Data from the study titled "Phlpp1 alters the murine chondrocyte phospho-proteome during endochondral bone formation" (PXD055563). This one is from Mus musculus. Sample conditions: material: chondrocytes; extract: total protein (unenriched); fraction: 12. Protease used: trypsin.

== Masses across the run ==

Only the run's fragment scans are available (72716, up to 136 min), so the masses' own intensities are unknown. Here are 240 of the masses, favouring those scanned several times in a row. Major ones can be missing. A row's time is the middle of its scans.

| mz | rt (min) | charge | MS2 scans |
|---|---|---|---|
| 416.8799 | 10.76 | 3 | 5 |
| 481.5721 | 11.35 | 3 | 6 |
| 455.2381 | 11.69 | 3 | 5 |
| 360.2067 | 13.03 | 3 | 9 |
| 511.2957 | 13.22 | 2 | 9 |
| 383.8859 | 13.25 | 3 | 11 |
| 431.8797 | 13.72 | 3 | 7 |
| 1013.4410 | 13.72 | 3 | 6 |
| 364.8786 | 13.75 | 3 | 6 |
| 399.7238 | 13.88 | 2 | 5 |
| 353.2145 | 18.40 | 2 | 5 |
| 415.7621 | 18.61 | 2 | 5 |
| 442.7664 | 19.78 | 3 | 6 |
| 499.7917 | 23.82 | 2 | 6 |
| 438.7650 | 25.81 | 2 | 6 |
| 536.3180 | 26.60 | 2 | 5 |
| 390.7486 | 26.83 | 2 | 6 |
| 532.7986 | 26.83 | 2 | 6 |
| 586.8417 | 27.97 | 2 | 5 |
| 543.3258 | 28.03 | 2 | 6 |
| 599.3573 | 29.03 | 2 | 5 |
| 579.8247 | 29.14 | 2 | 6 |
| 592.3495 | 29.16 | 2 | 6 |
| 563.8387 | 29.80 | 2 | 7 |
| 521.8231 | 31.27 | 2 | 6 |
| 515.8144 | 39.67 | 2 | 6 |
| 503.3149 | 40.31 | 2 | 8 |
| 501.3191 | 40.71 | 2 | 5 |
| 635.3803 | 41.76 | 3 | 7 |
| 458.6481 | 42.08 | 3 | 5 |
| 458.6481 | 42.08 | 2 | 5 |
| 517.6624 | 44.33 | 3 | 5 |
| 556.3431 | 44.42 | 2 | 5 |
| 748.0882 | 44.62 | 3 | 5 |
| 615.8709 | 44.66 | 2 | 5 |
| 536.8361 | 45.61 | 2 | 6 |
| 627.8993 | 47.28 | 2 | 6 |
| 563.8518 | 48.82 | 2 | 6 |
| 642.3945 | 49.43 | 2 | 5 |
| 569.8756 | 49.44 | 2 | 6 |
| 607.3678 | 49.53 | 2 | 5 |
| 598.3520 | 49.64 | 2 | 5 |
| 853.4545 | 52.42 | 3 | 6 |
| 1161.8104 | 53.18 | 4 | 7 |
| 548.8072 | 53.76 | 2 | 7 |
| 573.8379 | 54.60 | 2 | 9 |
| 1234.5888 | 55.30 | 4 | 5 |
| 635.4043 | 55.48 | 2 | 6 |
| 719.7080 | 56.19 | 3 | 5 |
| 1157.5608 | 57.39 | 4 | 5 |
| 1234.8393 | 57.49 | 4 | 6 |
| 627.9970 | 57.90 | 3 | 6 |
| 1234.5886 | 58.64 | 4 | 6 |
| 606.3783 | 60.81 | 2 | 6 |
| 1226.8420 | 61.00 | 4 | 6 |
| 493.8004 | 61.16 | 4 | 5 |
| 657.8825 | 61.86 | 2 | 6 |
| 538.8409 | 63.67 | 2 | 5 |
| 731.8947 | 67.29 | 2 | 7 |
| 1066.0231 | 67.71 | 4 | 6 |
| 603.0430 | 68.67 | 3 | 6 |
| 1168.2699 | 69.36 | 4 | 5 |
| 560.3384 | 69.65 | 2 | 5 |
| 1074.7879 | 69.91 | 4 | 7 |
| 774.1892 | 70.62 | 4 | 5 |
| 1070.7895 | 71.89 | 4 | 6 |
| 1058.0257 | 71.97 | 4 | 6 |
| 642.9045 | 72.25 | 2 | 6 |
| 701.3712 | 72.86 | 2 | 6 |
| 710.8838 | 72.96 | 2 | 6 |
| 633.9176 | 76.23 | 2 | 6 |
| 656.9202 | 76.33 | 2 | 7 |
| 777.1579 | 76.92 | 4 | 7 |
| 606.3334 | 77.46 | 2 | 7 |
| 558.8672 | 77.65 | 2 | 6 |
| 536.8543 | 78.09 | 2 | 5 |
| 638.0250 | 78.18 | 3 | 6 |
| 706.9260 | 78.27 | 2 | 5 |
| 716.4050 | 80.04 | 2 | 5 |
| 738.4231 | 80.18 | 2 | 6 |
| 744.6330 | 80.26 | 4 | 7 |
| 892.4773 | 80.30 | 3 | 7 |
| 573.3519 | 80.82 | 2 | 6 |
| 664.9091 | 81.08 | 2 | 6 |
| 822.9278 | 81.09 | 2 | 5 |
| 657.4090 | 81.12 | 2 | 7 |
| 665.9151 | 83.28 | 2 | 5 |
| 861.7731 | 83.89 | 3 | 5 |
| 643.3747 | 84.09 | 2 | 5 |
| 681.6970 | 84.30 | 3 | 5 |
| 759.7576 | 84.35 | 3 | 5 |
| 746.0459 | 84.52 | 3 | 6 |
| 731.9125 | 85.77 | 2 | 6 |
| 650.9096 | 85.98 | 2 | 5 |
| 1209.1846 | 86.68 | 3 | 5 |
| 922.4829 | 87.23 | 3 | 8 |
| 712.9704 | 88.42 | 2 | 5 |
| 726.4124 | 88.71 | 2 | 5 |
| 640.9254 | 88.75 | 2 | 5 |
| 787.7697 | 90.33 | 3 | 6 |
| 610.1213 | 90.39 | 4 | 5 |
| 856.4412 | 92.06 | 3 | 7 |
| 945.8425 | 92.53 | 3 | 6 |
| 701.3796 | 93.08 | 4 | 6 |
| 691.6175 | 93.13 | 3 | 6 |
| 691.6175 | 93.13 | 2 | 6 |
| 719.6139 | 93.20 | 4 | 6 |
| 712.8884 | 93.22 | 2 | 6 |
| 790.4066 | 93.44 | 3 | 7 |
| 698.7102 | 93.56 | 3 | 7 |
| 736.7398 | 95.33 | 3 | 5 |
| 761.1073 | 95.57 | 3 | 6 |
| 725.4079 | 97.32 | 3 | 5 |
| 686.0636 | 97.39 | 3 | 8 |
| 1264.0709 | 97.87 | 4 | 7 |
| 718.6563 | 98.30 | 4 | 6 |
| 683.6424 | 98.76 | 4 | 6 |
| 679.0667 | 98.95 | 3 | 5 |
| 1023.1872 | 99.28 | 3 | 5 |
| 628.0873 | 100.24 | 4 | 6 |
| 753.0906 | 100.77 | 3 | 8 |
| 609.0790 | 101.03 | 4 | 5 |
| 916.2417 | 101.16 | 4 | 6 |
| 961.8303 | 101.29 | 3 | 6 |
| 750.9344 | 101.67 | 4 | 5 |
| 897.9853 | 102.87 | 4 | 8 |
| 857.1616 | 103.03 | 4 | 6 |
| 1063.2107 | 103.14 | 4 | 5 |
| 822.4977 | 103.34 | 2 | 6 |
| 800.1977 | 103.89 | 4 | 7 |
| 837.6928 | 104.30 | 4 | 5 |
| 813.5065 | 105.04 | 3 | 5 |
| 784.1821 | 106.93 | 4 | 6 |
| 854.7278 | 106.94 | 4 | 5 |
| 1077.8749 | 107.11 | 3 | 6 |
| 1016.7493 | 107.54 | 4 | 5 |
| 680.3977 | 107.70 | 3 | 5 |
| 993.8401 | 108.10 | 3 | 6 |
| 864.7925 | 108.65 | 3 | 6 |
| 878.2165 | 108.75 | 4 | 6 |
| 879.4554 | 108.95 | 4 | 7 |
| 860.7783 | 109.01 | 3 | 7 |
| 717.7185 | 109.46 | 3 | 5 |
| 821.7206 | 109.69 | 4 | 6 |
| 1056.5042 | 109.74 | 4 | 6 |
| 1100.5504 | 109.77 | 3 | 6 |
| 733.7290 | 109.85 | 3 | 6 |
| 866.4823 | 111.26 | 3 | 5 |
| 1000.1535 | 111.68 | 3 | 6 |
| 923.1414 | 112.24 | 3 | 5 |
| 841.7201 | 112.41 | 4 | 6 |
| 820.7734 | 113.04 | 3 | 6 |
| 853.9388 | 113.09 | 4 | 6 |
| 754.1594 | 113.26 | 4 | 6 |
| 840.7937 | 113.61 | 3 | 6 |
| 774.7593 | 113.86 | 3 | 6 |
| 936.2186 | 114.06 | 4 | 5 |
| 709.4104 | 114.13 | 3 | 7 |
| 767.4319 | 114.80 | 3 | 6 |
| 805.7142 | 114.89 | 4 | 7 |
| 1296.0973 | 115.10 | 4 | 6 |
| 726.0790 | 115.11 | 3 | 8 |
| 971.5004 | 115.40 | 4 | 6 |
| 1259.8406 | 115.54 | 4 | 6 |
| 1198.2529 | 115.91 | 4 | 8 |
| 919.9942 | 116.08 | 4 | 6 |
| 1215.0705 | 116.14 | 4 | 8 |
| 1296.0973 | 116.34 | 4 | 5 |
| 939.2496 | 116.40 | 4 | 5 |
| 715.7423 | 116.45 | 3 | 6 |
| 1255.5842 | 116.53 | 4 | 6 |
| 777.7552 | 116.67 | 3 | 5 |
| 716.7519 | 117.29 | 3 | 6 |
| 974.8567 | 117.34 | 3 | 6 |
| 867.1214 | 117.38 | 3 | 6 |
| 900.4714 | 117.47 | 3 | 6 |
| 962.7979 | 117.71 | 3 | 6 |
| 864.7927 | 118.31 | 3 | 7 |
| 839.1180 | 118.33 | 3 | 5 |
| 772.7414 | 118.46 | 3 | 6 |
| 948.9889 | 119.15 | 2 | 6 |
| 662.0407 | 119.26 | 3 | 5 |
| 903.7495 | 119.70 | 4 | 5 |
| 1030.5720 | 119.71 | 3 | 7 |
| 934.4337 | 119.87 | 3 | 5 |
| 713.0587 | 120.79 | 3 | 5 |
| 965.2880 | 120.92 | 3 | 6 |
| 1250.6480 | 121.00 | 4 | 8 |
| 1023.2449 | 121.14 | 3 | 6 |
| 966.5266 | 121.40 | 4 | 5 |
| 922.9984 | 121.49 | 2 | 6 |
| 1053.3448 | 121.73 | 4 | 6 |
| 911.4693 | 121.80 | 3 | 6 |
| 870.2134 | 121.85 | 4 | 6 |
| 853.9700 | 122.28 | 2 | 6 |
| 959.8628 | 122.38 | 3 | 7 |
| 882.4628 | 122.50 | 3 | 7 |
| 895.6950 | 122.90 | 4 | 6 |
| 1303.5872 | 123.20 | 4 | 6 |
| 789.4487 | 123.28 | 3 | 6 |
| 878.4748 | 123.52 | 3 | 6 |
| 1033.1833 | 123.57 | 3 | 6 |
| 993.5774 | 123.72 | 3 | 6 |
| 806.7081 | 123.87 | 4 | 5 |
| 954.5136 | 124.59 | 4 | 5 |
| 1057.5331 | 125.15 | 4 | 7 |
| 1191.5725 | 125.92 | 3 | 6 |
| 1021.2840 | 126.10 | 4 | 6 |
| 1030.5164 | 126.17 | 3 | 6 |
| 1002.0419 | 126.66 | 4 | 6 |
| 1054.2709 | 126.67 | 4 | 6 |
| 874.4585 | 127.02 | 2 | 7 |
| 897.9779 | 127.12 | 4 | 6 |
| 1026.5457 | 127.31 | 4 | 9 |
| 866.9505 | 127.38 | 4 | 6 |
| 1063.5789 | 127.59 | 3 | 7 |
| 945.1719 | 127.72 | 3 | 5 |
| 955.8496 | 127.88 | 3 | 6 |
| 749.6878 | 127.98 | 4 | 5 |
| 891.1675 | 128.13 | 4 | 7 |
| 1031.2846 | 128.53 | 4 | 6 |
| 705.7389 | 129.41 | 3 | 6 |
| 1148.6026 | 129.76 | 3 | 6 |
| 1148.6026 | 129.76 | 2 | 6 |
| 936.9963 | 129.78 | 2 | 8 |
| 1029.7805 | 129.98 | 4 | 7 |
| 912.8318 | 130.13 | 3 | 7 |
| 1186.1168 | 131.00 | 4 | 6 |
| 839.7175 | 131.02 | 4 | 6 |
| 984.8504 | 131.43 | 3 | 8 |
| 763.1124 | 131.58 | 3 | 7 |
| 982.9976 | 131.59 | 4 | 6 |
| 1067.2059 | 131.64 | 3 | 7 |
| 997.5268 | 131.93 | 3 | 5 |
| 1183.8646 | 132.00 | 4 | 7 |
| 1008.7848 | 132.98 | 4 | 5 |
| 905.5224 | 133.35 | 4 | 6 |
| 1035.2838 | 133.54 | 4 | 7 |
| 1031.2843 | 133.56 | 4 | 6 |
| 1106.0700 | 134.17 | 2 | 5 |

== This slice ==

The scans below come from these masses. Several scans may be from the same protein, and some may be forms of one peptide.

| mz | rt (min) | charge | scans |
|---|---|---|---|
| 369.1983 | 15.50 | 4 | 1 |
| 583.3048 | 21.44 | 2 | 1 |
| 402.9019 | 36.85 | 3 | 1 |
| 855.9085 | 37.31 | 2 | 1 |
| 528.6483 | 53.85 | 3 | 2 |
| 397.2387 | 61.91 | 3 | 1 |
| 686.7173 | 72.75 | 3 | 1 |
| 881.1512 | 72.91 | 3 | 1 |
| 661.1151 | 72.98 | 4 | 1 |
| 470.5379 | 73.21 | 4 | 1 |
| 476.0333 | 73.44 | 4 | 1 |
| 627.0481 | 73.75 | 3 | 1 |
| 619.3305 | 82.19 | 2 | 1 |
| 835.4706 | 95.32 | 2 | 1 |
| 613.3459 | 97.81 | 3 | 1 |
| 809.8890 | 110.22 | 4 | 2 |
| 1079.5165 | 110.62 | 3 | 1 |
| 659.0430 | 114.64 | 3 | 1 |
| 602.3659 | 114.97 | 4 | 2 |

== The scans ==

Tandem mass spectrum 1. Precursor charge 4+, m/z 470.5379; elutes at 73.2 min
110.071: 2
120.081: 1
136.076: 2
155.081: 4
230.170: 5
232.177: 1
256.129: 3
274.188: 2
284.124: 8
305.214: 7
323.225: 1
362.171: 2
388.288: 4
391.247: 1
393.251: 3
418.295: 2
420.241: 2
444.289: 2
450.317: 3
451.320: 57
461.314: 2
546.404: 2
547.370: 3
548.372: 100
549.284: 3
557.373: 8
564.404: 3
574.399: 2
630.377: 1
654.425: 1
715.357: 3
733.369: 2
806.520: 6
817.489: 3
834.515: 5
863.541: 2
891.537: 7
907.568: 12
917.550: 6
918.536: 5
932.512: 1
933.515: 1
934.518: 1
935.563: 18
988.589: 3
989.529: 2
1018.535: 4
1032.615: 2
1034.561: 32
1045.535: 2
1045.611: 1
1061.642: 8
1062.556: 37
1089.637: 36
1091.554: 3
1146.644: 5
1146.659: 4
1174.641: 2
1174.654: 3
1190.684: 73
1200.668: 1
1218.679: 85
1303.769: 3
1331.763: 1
Annotation: 451.320 [y1]; 548.372 [y2]; 1045.611 [y7]; 461.314 [b1]; 574.399 [b2]; 834.515 [b4]; 935.563 [b5]; 1032.615 [b6]; 1089.637 [b7]; 1218.679 [b8]; 1331.763 [b9]; 557.373 [b2-NH3]; 654.425 [b3-NH3]; 817.489 [b4-NH3]; 917.550 [b5-H2O]; 918.536 [b5-NH3]; 1200.668 [b8-H2O]; 546.404 [a2]; 806.520 [a4]; 907.568 [a5]; 1061.642 [a7]; 1190.684 [a8]; 1303.769 [a9]; 155.081 [internal PG]; 256.129 [internal TPG]; 284.124 [internal PGE]; 362.171 [internal PYT]; 136.076 [imm(Y)]; 305.214 [whole tag]
Assignment: (+304.21)-RIPYTPGEIPK(+304.21) 0.99

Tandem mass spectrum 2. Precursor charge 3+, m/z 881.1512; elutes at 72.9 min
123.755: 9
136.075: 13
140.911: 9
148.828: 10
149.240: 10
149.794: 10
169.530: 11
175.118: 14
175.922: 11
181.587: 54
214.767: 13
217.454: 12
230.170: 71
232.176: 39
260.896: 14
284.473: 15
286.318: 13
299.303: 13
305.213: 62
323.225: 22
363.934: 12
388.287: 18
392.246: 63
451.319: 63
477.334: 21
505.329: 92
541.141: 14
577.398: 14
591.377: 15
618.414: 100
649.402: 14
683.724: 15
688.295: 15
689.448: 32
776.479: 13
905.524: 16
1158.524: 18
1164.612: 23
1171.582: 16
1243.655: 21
Annotation: 451.319 [y1]; 392.246 [b1]; 505.329 [b2]; 618.414 [b3]; 689.448 [b4]; 776.479 [b5]; 905.524 [b6]; 477.334 [a2]; 136.075 [imm(Y)]; 305.213 [whole tag]
Assignment: (+304.21)-SLIASEEEYSTK(+304.21)EDK(+304.21) 0.99

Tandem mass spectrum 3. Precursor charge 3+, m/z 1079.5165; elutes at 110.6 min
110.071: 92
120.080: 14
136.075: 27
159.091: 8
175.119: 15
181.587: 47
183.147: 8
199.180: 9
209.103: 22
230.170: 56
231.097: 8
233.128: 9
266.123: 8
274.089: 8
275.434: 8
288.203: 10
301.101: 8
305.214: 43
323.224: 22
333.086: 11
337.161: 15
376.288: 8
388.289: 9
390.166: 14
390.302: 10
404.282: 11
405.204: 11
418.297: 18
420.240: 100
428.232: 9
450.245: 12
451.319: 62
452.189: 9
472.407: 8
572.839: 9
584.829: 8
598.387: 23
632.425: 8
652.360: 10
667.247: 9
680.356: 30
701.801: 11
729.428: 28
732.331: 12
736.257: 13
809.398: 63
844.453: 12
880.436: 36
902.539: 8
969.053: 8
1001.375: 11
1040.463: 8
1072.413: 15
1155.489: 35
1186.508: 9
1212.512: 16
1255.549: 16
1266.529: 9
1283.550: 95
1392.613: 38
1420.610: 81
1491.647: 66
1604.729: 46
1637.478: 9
Annotation: 451.319 [y1]; 598.387 [y2]; 729.428 [y3]; 844.453 [y4]; 420.240 [b1]; 680.356 [b3]; 809.398 [b4]; 880.436 [b5]; 1040.463 [b6]; 1155.489 [b7]; 1212.512 [b8]; 1283.550 [b9]; 1420.610 [b10]; 1491.647 [b11]; 1604.729 [b12]; 701.801 [b10-H2O(2+)]; 652.360 [a3]; 1255.549 [a9]; 1392.613 [a10]; 209.103 [internal AH]; 231.097 [internal TE]; 266.123 [internal GAH]; 333.086 [internal C(+57.02)DG]; 337.161 [internal GAHA]; 390.166 [internal PYE]; 736.257 [internal PYEAC(+57.02)D]; 110.071 [imm(H)]; 120.080 [imm(F)]; 136.075 [imm(Y)]; 159.091 [imm(W)]; 305.214 [whole tag]
Assignment: (+304.21)-DPYEAC(+57.02)DGAHALVIC(+57.02)TEWDMFK(+304.21) 0.99

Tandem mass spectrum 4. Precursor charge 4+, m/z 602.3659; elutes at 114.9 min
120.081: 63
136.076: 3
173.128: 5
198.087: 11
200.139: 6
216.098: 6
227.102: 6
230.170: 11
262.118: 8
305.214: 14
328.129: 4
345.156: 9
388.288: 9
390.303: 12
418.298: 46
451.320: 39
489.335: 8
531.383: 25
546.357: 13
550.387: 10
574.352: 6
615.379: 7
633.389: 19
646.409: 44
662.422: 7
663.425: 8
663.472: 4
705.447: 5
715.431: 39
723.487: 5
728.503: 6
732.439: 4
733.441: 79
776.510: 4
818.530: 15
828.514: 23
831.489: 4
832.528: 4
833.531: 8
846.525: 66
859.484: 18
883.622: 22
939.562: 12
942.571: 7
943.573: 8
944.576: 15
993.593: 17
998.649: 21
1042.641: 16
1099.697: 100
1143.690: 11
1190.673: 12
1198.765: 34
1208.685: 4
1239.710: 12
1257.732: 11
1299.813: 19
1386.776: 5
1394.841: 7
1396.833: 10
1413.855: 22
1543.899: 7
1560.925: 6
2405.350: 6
Annotation: 451.320 [y1]; 883.622 [y2]; 998.649 [y3]; 1099.697 [y4]; 1198.765 [y5]; 1299.813 [y6]; 1413.855 [y7]; 1560.925 [y8]; 418.298 [b1]; 531.383 [b2]; 646.409 [b3]; 733.441 [b4]; 846.525 [b5]; 993.593 [b6]; 1208.685 [b8]; 1396.833 [y7-NH3]; 1543.899 [y8-NH3]; 715.431 [b4-H2O]; 828.514 [b5-H2O]; 1190.673 [b8-H2O]; 390.303 [a1]; 705.447 [a4]; 818.530 [a5]; 198.087 [internal NT-H2O]; 216.098 [internal NT]; 262.118 [internal FN]; 120.081 [imm(F)]; 305.214 [whole tag]
Assignment: (+304.21)-IIDSLFNTVTDK(+304.21)K(+304.21) 0.99

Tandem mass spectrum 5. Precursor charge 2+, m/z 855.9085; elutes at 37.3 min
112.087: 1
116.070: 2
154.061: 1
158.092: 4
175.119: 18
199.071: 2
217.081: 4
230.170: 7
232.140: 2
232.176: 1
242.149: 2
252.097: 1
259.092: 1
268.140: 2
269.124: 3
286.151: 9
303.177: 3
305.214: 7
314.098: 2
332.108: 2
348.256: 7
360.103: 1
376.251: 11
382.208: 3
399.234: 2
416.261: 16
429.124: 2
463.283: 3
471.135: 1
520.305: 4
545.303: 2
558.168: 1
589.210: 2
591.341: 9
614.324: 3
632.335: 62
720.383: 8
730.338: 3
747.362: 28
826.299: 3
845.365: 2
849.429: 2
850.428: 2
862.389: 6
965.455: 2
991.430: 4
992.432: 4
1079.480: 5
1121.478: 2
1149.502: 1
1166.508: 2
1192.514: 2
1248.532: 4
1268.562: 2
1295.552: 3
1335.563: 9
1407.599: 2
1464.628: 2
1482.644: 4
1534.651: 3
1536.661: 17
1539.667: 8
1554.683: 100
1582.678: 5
Annotation: 175.119 [y1]; 303.177 [y2]; 416.261 [y3]; 545.303 [y4]; 632.335 [y5]; 747.362 [y6]; 862.389 [y7]; 991.430 [y8]; 1248.532 [y11]; 1335.563 [y12]; 376.251 [b1]; 463.283 [b2]; 520.305 [b3]; 591.341 [b4]; 720.383 [b5]; 849.429 [b6]; 1079.480 [b8]; 1166.508 [b9]; 1295.552 [b10]; 158.092 [y1-NH3]; 286.151 [y2-NH3]; 399.234 [y3-NH3]; 614.324 [y5-H2O]; 730.338 [y6-NH3]; 845.365 [y7-NH3]; 348.256 [a1]; 199.071 [internal SE-H2O]; 217.081 [internal SE]; 242.149 [internal LQ]; 259.092 [internal EE]; 314.098 [internal DSE-H2O]; 332.108 [internal DSE]; 360.103 [internal EDD]; 112.087 [imm(R-NH3)]; 305.214 [whole tag]; 850.428 [b6 isotope]; 992.432 [y8 isotope]
Assignment: (+304.21)-ASGAEEDDSELQR 0.99

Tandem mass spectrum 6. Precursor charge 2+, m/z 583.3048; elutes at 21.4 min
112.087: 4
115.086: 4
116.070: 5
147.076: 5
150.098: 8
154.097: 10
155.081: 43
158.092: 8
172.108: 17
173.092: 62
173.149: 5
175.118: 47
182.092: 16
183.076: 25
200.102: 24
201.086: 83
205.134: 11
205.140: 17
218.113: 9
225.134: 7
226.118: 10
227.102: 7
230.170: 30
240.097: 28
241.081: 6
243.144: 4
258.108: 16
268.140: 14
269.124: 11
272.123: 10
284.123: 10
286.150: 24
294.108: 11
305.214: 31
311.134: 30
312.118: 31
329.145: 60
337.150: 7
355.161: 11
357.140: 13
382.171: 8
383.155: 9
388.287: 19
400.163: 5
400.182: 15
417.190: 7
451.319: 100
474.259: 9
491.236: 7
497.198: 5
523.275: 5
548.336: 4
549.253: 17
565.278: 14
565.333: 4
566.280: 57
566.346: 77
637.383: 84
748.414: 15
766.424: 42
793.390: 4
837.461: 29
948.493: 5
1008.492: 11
Annotation: 451.319 [y1]; 566.346 [y2]; 637.383 [y3]; 766.424 [y4]; 837.461 [y5]; 201.086 [b2]; 329.145 [b3]; 400.182 [b4]; 548.336 [y2-H2O]; 748.414 [y4-H2O]; 948.493 [y6-NH3]; 474.259 [y6-H2O(2+)]; 183.076 [b2-H2O]; 311.134 [b3-H2O]; 312.118 [b3-NH3]; 382.171 [b4-H2O]; 383.155 [b4-NH3]; 173.092 [a2]; 172.108 [internal QA-CO]; 200.102 [internal QA]; 240.097 [internal EQ-H2O]; 258.108 [internal EQ]; 272.123 [internal AEA]; 305.214 [whole tag]
Assignment: AEQAEADK(+304.21) 0.99

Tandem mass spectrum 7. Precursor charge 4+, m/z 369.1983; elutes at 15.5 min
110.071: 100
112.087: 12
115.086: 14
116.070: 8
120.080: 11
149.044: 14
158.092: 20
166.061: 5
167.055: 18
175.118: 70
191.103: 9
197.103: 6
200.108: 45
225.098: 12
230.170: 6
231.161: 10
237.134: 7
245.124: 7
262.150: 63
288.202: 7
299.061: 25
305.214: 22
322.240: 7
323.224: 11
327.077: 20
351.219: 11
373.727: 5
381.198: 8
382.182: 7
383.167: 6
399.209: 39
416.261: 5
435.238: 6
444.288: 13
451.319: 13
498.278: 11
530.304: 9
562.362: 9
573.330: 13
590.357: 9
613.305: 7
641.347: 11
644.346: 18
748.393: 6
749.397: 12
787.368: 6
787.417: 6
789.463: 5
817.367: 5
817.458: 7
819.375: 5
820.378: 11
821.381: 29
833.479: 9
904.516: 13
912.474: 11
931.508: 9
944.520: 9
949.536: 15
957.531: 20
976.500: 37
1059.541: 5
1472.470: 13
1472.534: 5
Annotation: 175.118 [y1]; 262.150 [y2]; 399.209 [y3]; 200.108 [y3(2+)]; 498.278 [y4]; 613.305 [y5]; 787.368 [y7]; 231.161 [b1(2+)]; 590.357 [b2]; 976.500 [b6]; 158.092 [y1-NH3]; 245.124 [y2-NH3]; 381.198 [y3-H2O]; 382.182 [y3-NH3]; 191.103 [y3-H2O(2+)]; 573.330 [b2-NH3]; 562.362 [a2]; 197.103 [internal HS-CO]; 225.098 [internal HS]; 237.134 [internal VH]; 110.071 [imm(H)]; 112.087 [imm(R-NH3)]; 305.214 [whole tag]
Assignment: (+304.21)-REPSSDVHSR 0.99

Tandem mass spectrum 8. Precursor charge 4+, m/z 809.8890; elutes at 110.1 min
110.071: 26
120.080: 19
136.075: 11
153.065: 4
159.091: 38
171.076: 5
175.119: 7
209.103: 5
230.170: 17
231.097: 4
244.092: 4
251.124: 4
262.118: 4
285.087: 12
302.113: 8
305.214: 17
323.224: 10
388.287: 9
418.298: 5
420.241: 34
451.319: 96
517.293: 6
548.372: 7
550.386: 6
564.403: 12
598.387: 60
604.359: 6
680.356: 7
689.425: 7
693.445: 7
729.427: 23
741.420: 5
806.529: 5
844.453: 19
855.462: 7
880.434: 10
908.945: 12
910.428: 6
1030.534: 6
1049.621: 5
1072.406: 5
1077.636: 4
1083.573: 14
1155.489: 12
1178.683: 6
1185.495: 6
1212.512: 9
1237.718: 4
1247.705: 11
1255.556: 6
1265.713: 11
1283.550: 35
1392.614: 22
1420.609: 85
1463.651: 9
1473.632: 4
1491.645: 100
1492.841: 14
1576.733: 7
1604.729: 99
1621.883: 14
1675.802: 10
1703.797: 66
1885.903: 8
Same neutral mass as scan 3, in a different charge state. Recurring here: scan 3's b9, b10, b11, b12, y1, y2, y3 and y4.
Annotation: 451.319 [y1]; 598.387 [y2]; 729.427 [y3]; 844.453 [y4]; 1030.534 [y5]; 420.241 [b1]; 517.293 [b2]; 680.356 [b3]; 880.434 [b5]; 1155.489 [b7]; 1212.512 [b8]; 1283.550 [b9]; 1420.609 [b10]; 1491.645 [b11]; 1604.729 [b12]; 1703.797 [b13]; 908.945 [b14(2+)]; 1473.632 [b11-H2O]; 1255.556 [a9]; 1392.614 [a10]; 1463.651 [a11]; 1576.733 [a12]; 1675.802 [a13]; 209.103 [internal AH]; 231.097 [internal TE]; 244.092 [internal DGA]; 302.113 [internal WD]; 110.071 [imm(H)]; 120.080 [imm(F)]; 136.075 [imm(Y)]; 159.091 [imm(W)]; 305.214 [whole tag]
Assignment: (+304.21)-DPYEAC(+57.02)DGAHALVIC(+57.02)TEWDMFK(+304.21) 0.99

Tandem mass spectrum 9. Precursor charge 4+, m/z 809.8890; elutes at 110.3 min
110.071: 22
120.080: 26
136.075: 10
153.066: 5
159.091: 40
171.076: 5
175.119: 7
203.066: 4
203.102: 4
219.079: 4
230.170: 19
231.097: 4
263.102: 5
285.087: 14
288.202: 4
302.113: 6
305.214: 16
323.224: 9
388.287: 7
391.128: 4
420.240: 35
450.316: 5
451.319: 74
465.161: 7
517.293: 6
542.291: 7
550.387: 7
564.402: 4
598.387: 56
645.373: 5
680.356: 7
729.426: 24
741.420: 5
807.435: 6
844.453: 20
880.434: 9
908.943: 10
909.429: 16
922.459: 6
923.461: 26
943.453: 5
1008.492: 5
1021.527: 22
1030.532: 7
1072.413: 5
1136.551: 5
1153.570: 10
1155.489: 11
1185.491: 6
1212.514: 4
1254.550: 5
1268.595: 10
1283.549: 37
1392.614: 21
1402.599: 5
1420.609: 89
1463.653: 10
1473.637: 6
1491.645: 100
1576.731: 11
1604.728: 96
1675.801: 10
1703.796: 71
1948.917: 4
The same precursor as scan 8 and at about the same time. The peaks in common include that scan's b12, b13, b14(2+), y1, y2, y3, y4 and y5.
Annotation: 451.319 [y1]; 598.387 [y2]; 729.426 [y3]; 844.453 [y4]; 1030.532 [y5]; 420.240 [b1]; 517.293 [b2]; 680.356 [b3]; 880.434 [b5]; 1155.489 [b7]; 1212.514 [b8]; 1283.549 [b9]; 1420.609 [b10]; 1491.645 [b11]; 1604.728 [b12]; 1703.796 [b13]; 908.943 [b14(2+)]; 1254.550 [b19(2+)]; 1402.599 [b10-H2O]; 1473.637 [b11-H2O]; 1392.614 [a10]; 1463.653 [a11]; 1576.731 [a12]; 1675.801 [a13]; 203.102 [internal TE-CO]; 231.097 [internal TE]; 302.113 [internal WD]; 391.128 [internal C(+57.02)TE]; 110.071 [imm(H)]; 120.080 [imm(F)]; 136.075 [imm(Y)]; 159.091 [imm(W)]; 305.214 [whole tag]
Assignment: (+304.21)-DPYEAC(+57.02)DGAHALVIC(+57.02)TEWDMFK(+304.21) 0.99

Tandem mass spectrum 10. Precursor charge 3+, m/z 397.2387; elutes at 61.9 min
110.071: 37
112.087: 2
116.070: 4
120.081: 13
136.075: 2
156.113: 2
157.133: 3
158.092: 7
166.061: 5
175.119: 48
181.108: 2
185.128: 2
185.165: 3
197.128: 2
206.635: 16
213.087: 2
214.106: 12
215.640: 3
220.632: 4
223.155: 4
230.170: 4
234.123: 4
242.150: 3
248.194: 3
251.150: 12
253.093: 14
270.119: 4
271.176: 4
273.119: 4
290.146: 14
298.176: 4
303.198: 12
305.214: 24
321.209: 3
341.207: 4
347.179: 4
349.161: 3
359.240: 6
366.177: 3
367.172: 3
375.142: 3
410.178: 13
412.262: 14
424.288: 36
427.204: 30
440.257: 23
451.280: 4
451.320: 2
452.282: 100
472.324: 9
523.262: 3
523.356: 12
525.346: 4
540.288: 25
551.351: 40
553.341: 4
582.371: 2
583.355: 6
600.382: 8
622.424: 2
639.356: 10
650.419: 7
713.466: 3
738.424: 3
Annotation: 175.119 [y1]; 290.146 [y2]; 427.204 [y3]; 214.106 [y3(2+)]; 540.288 [y4]; 639.356 [y5]; 738.424 [y6]; 452.282 [b1]; 551.351 [b2]; 650.419 [b3]; 158.092 [y1-NH3]; 273.119 [y2-NH3]; 410.178 [y3-NH3]; 523.262 [y4-NH3]; 424.288 [a1]; 523.356 [a2]; 622.424 [a3]; 223.155 [internal IH-CO]; 251.150 [internal IH]; 253.093 [internal HD]; 366.177 [internal IHD]; 110.071 [imm(H)]; 112.087 [imm(R-NH3)]; 120.081 [imm(F)]; 305.214 [whole tag]
Assignment: (+304.21)-FVVIHDR 0.99

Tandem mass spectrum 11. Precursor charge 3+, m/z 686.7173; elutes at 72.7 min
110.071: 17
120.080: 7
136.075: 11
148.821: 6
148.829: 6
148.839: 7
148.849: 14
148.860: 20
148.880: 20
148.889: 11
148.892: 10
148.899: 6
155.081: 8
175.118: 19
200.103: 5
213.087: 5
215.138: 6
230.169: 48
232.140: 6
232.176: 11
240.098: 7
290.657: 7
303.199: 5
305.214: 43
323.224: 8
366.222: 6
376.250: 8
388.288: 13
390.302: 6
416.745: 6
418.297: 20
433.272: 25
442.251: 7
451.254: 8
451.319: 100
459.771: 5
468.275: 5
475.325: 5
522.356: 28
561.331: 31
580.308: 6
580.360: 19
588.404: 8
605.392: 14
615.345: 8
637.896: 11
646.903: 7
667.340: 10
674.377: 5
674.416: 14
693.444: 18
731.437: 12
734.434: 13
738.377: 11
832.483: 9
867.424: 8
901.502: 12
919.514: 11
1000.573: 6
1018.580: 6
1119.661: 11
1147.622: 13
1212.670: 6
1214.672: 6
Annotation: 451.319 [y1]; 522.356 [y2]; 433.272 [b1]; 561.331 [b2]; 674.416 [b3]; 731.437 [b4]; 832.483 [b5]; 919.514 [b6]; 1018.580 [b7]; 1147.622 [b8]; 605.392 [y3-CH4SO]; 734.434 [y4-CH4SO]; 901.502 [b6-H2O]; 1000.573 [b7-H2O]; 305.214 [whole tag]
Assignment: (+304.21)-QQLGTSVELEM(+15.99)AK(+304.21) 0.99

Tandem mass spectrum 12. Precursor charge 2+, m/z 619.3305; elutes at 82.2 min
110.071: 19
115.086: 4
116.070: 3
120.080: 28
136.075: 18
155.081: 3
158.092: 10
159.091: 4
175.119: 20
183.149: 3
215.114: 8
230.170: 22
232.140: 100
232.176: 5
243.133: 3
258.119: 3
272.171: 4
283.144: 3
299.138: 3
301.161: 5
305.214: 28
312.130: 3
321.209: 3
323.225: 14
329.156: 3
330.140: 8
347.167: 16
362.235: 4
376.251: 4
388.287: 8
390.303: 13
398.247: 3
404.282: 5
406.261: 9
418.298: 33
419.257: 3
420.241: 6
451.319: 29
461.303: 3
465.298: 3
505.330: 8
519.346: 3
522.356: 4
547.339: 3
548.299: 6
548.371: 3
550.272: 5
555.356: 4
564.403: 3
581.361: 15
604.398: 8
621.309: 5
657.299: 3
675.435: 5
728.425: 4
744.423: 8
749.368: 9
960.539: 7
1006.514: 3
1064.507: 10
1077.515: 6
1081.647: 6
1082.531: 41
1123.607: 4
Annotation: 175.119 [y1]; 232.140 [y2]; 347.167 [y3]; 657.299 [y5]; 329.156 [y5(2+)]; 418.298 [b1]; 581.361 [b2]; 744.423 [b3]; 1006.514 [b5]; 158.092 [y1-NH3]; 215.114 [y2-NH3]; 330.140 [y3-NH3]; 390.303 [a1]; 120.080 [imm(F)]; 136.075 [imm(Y)]; 305.214 [whole tag]
Assignment: (+304.21)-LYYFN(+0.98)GR 0.99

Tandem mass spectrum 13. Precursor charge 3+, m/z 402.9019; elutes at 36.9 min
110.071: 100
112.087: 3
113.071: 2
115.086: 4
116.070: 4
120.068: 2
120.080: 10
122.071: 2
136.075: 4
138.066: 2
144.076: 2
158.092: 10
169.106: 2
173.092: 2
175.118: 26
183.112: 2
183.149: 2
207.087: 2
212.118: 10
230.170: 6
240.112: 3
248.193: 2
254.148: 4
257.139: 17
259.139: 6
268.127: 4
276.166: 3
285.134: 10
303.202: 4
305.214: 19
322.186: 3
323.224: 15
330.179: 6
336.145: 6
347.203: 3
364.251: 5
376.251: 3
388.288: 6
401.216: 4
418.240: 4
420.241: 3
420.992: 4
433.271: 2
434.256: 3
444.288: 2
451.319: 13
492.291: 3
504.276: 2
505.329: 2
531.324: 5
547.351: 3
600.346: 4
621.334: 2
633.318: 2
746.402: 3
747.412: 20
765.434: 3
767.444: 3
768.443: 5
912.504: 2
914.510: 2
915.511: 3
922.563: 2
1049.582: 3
Annotation: 175.118 [y1]; 276.166 [y2]; 347.203 [y3]; 418.240 [y4]; 531.324 [y5]; 158.092 [y1-NH3]; 259.139 [y2-NH3]; 330.179 [y3-NH3]; 401.216 [y4-NH3]; 600.346 [y6-H2O]; 747.412 [y7-H2O]; 173.092 [internal AT]; 110.071 [imm(H)]; 112.087 [imm(R-NH3)]; 120.080 [imm(F)]; 305.214 [whole tag]
Assignment: (+304.21)-HFSLAATR 0.99

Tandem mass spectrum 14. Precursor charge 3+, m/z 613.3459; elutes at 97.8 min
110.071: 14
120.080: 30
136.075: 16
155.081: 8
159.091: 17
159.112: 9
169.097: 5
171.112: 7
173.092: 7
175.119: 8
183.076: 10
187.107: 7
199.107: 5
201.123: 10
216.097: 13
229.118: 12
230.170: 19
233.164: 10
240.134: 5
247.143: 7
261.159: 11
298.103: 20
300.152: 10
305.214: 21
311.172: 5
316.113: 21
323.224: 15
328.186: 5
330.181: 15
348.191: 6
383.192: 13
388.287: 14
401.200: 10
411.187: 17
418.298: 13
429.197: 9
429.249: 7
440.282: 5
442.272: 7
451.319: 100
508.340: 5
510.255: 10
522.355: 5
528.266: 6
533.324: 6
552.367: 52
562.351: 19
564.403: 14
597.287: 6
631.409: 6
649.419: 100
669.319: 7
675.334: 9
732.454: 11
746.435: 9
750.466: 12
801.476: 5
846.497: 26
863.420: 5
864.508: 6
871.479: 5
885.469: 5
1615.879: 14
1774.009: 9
Annotation: 451.319 [y1]; 552.367 [y2]; 649.419 [y3]; 750.466 [y4]; 864.508 [y5]; 316.113 [b3]; 429.197 [b4]; 528.266 [b5]; 675.334 [b6]; 631.409 [y3-H2O]; 732.454 [y4-H2O]; 846.497 [y5-H2O]; 183.076 [b2-H2O]; 298.103 [b3-H2O]; 411.187 [b4-H2O]; 510.255 [b5-H2O]; 173.092 [a2]; 401.200 [a4]; 159.112 [internal SV-CO]; 169.097 [internal SV-H2O]; 171.112 [internal TP-CO]; 187.107 [internal SV]; 199.107 [internal TP]; 201.123 [internal IS]; 216.097 [internal NT]; 229.118 [internal DL]; 233.164 [internal FI-CO]; 247.143 [internal VF]; 261.159 [internal FI]; 328.186 [internal DLV]; 330.181 [internal FIS-H2O]; 348.191 [internal FIS]; 120.080 [imm(F)]; 305.214 [whole tag]
Assignment: EADLVFISVNTPTK(+304.21) 0.99

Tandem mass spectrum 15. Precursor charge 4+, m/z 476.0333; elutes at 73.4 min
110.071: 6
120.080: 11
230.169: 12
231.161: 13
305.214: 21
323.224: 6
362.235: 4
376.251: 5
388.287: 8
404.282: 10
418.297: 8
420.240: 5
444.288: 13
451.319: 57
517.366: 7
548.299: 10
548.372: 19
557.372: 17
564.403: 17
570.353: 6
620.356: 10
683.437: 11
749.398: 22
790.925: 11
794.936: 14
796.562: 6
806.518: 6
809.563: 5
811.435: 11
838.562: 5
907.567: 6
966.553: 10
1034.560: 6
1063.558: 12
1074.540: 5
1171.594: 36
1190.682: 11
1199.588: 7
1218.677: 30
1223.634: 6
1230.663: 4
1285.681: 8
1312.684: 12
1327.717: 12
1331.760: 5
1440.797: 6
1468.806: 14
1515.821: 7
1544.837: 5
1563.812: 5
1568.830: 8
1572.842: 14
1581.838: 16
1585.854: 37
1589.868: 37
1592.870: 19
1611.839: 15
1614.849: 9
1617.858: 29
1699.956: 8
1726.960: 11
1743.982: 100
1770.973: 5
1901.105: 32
Annotation: no assignments
Assignment: no peptide assigned

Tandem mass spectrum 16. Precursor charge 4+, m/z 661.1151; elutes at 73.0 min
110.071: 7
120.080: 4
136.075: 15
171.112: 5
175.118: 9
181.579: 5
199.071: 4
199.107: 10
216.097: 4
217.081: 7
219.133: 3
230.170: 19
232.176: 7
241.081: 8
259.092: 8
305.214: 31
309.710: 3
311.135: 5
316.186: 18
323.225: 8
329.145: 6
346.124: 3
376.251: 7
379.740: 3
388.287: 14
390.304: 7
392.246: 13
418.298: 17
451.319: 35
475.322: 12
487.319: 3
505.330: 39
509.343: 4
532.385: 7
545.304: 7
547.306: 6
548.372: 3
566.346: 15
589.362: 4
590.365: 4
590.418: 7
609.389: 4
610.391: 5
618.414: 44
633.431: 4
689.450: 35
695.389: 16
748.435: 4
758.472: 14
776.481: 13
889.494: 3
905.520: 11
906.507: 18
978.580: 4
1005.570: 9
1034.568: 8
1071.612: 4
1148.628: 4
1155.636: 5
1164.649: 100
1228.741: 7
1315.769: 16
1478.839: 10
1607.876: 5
The same neutral mass as scan 2, at another charge and at about the same time. The peaks in common include scan 2's b1, b2, b3, b4, b5, b6 and y1.
Annotation: 451.319 [y1]; 566.346 [y2]; 695.389 [y3]; 1228.741 [y5]; 1315.769 [y6]; 1478.839 [y7]; 1607.876 [y8]; 392.246 [b1]; 505.330 [b2]; 618.414 [b3]; 689.450 [b4]; 776.481 [b5]; 905.520 [b6]; 1034.568 [b7]; 487.319 [b2-H2O]; 758.472 [b5-H2O]; 590.418 [a3]; 199.071 [internal SE-H2O]; 217.081 [internal SE]; 241.081 [internal EE-H2O]; 259.092 [internal EE]; 346.124 [internal SEE]; 136.075 [imm(Y)]; 305.214 [whole tag]
Assignment: (+304.21)-SLIASEEEYSTK(+304.21)EDK(+304.21) 0.99

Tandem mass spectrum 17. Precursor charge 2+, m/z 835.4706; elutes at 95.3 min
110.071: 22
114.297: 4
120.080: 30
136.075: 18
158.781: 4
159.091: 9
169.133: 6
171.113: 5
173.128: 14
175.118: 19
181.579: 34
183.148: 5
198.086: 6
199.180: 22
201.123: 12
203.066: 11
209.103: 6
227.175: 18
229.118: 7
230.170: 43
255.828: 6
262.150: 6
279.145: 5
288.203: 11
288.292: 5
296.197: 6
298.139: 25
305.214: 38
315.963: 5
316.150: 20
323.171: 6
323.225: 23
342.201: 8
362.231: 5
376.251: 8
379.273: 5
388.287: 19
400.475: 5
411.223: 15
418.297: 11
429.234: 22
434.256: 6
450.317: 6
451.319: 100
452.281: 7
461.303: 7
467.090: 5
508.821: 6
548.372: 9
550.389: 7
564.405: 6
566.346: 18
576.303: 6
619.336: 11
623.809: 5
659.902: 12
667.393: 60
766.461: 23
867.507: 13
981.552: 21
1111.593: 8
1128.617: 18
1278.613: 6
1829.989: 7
Annotation: 451.319 [y1]; 566.346 [y2]; 667.393 [y3]; 766.461 [y4]; 867.507 [y5]; 981.552 [y6]; 1128.617 [y7]; 227.175 [b2]; 342.201 [b3]; 429.234 [b4]; 1111.593 [y7-NH3]; 411.223 [b4-H2O]; 199.180 [a2]; 173.128 [internal SL-CO]; 201.123 [internal SL]; 203.066 [internal DS]; 229.118 [internal ID]; 298.139 [internal IDS-H2O]; 316.150 [internal IDS]; 120.080 [imm(F)]; 305.214 [whole tag]
Assignment: IIDSLFNTVTDK(+304.21) 0.99

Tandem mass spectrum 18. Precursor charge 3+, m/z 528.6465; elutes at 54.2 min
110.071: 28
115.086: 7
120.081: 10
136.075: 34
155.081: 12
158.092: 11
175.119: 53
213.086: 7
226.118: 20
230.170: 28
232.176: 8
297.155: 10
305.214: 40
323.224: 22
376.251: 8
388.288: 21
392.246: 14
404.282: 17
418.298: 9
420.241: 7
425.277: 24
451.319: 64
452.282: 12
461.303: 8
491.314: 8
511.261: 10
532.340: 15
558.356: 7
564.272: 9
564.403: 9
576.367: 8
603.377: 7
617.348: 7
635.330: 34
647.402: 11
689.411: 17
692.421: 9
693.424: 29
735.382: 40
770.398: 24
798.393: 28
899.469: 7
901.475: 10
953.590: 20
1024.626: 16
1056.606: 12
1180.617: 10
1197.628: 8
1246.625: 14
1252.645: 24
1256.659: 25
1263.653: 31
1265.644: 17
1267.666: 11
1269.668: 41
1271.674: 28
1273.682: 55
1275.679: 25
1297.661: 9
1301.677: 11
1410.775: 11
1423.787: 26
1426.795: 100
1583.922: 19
Annotation: 175.119 [y1]; 425.277 [y4(2+)]; 392.246 [b1]; 491.314 [b2]; 735.382 [b4]; 158.092 [y1-NH3]; 1583.922 [precursor]; 305.214 [whole tag]
Assignment: (+304.21)-SVEDLK(+304.21)ER 0.90

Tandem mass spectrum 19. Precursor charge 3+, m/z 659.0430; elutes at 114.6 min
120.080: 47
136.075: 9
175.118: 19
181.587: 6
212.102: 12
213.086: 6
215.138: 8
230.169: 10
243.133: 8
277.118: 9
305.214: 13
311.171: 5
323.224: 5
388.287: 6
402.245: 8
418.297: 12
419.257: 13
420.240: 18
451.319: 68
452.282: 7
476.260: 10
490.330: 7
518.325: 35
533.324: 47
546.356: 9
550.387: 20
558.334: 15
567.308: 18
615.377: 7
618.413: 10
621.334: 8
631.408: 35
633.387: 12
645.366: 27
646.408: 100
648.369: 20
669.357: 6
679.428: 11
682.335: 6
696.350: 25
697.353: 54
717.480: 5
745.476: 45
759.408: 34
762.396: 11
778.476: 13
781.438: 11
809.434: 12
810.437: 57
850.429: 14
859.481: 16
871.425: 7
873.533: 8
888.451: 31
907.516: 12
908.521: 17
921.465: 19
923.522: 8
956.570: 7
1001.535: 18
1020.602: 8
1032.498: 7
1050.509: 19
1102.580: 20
Annotation: 175.118 [y1]; 402.245 [y3]; 558.334 [y5]; 645.366 [y6]; 759.408 [y7]; 888.451 [y8]; 1001.535 [y9]; 1102.580 [y10]; 420.240 [b1]; 533.324 [b2]; 646.408 [b3]; 745.476 [b4]; 873.533 [b5]; 871.425 [y8-NH3]; 956.570 [b6-H2O]; 618.413 [a3]; 717.480 [a4]; 305.214 [whole tag]
Assignment: (+304.21)-DLLVQTLENSGVLNR 0.99

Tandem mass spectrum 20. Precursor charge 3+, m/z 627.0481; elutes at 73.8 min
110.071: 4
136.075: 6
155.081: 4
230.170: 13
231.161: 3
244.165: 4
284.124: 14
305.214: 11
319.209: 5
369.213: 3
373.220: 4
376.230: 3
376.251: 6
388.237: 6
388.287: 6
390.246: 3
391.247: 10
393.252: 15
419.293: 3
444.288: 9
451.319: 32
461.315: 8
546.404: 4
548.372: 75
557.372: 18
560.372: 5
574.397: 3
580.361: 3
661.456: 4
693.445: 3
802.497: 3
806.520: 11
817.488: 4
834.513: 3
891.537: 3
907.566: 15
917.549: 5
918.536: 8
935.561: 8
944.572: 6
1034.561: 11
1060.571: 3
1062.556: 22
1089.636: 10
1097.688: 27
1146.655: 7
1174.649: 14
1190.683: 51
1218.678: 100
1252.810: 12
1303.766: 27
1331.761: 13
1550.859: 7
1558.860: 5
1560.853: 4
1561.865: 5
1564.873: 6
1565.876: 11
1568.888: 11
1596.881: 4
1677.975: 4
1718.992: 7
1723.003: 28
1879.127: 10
Same neutral mass as scan 1, in a different charge state. Recurring here: scan 1's b2, b4, b5, b7, b8, b9, y1 and y2.
Annotation: 451.319 [y1]; 548.372 [y2]; 661.456 [y3]; 944.572 [y6]; 461.315 [b1]; 231.161 [b1(2+)]; 574.397 [b2]; 834.513 [b4]; 935.561 [b5]; 1089.636 [b7]; 1218.678 [b8]; 1331.761 [b9]; 557.372 [b2-NH3]; 817.488 [b4-NH3]; 917.549 [b5-H2O]; 918.536 [b5-NH3]; 546.404 [a2]; 806.520 [a4]; 907.566 [a5]; 1190.683 [a8]; 1303.766 [a9]; 1879.127 [precursor]; 155.081 [internal PG]; 284.124 [internal PGE]; 136.075 [imm(Y)]; 305.214 [whole tag]
Assignment: (+304.21)-RIPYTPGEIPK(+304.21) 0.99

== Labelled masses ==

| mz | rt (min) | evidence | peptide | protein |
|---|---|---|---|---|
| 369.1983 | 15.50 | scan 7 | (+304.21)-REPSSDVHSR | Ncbp3 |
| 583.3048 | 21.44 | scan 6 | AEQAEADK(+304.21) | Tpm1 (or a close relative) |
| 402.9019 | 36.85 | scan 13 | (+304.21)-HFSLAATR | Tmod3 |
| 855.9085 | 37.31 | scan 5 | (+304.21)-ASGAEEDDSELQR | Ncbp3 |
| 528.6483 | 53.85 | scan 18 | (+304.21)-SVEDLK(+304.21)ER | Dmap1 |
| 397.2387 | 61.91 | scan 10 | (+304.21)-FVVIHDR | Dmap1 |
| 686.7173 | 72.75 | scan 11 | (+304.21)-QQLGTSVELEM(+15.99)AK(+304.21) | Tmod3 |
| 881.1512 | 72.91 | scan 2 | (+304.21)-SLIASEEEYSTK(+304.21)EDK(+304.21) | a variant or close relative of Tpm1 |
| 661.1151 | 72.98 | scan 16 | (+304.21)-SLIASEEEYSTK(+304.21)EDK(+304.21) | a variant or close relative of Tpm1 |
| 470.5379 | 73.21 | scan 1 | (+304.21)-RIPYTPGEIPK(+304.21) | Ugdh |
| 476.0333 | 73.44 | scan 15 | unassigned | - |
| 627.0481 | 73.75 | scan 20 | (+304.21)-RIPYTPGEIPK(+304.21) | Ugdh |
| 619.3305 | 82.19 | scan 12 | (+304.21)-LYYFN(+0.98)GR | Gsta4 |
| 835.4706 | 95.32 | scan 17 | IIDSLFNTVTDK(+304.21) | Ugdh |
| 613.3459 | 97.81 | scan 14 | EADLVFISVNTPTK(+304.21) | Ugdh |
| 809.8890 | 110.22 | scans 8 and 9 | (+304.21)-DPYEAC(+57.02)DGAHALVIC(+57.02)TEWDMFK(+304.21) | Ugdh |
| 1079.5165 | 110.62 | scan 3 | (+304.21)-DPYEAC(+57.02)DGAHALVIC(+57.02)TEWDMFK(+304.21) | Ugdh |
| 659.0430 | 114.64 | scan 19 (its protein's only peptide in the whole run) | (+304.21)-DLLVQTLENSGVLNR | Tagap1 (or a close relative) (rests on one peptide) |
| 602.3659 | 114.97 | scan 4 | (+304.21)-IIDSLFNTVTDK(+304.21)K(+304.21) | Ugdh |

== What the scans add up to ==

- Scans 1, 3, 4, 8, 9, 14, 17 and 20: 5 peptides of UDP-glucose 6-dehydrogenase (Ugdh, O70475). These scans cover residues 81-94, 318-330, 400-421 and 470-480 of its 493 residues.
- Scans 2, 6 and 16: 2 peptides of Tropomyosin alpha-1 chain (Tpm1, P58771) or of its close relatives.
- Scans 5 and 7: 2 peptides of Nuclear cap-binding protein subunit 3 (Ncbp3, Q8BZR9). These scans cover residues 508-517 and 562-574 of its 615 residues.
- Scans 10 and 18: 2 peptides of DNA methyltransferase 1-associated protein 1 (Dmap1, Q9JI44). These scans cover residues 171-177 and 187-194 of its 468 residues.
- Scans 11 and 13: 2 peptides of Tropomodulin-3 (Tmod3, Q9JHJ0). These scans cover residues 231-238 and 295-307 of its 352 residues.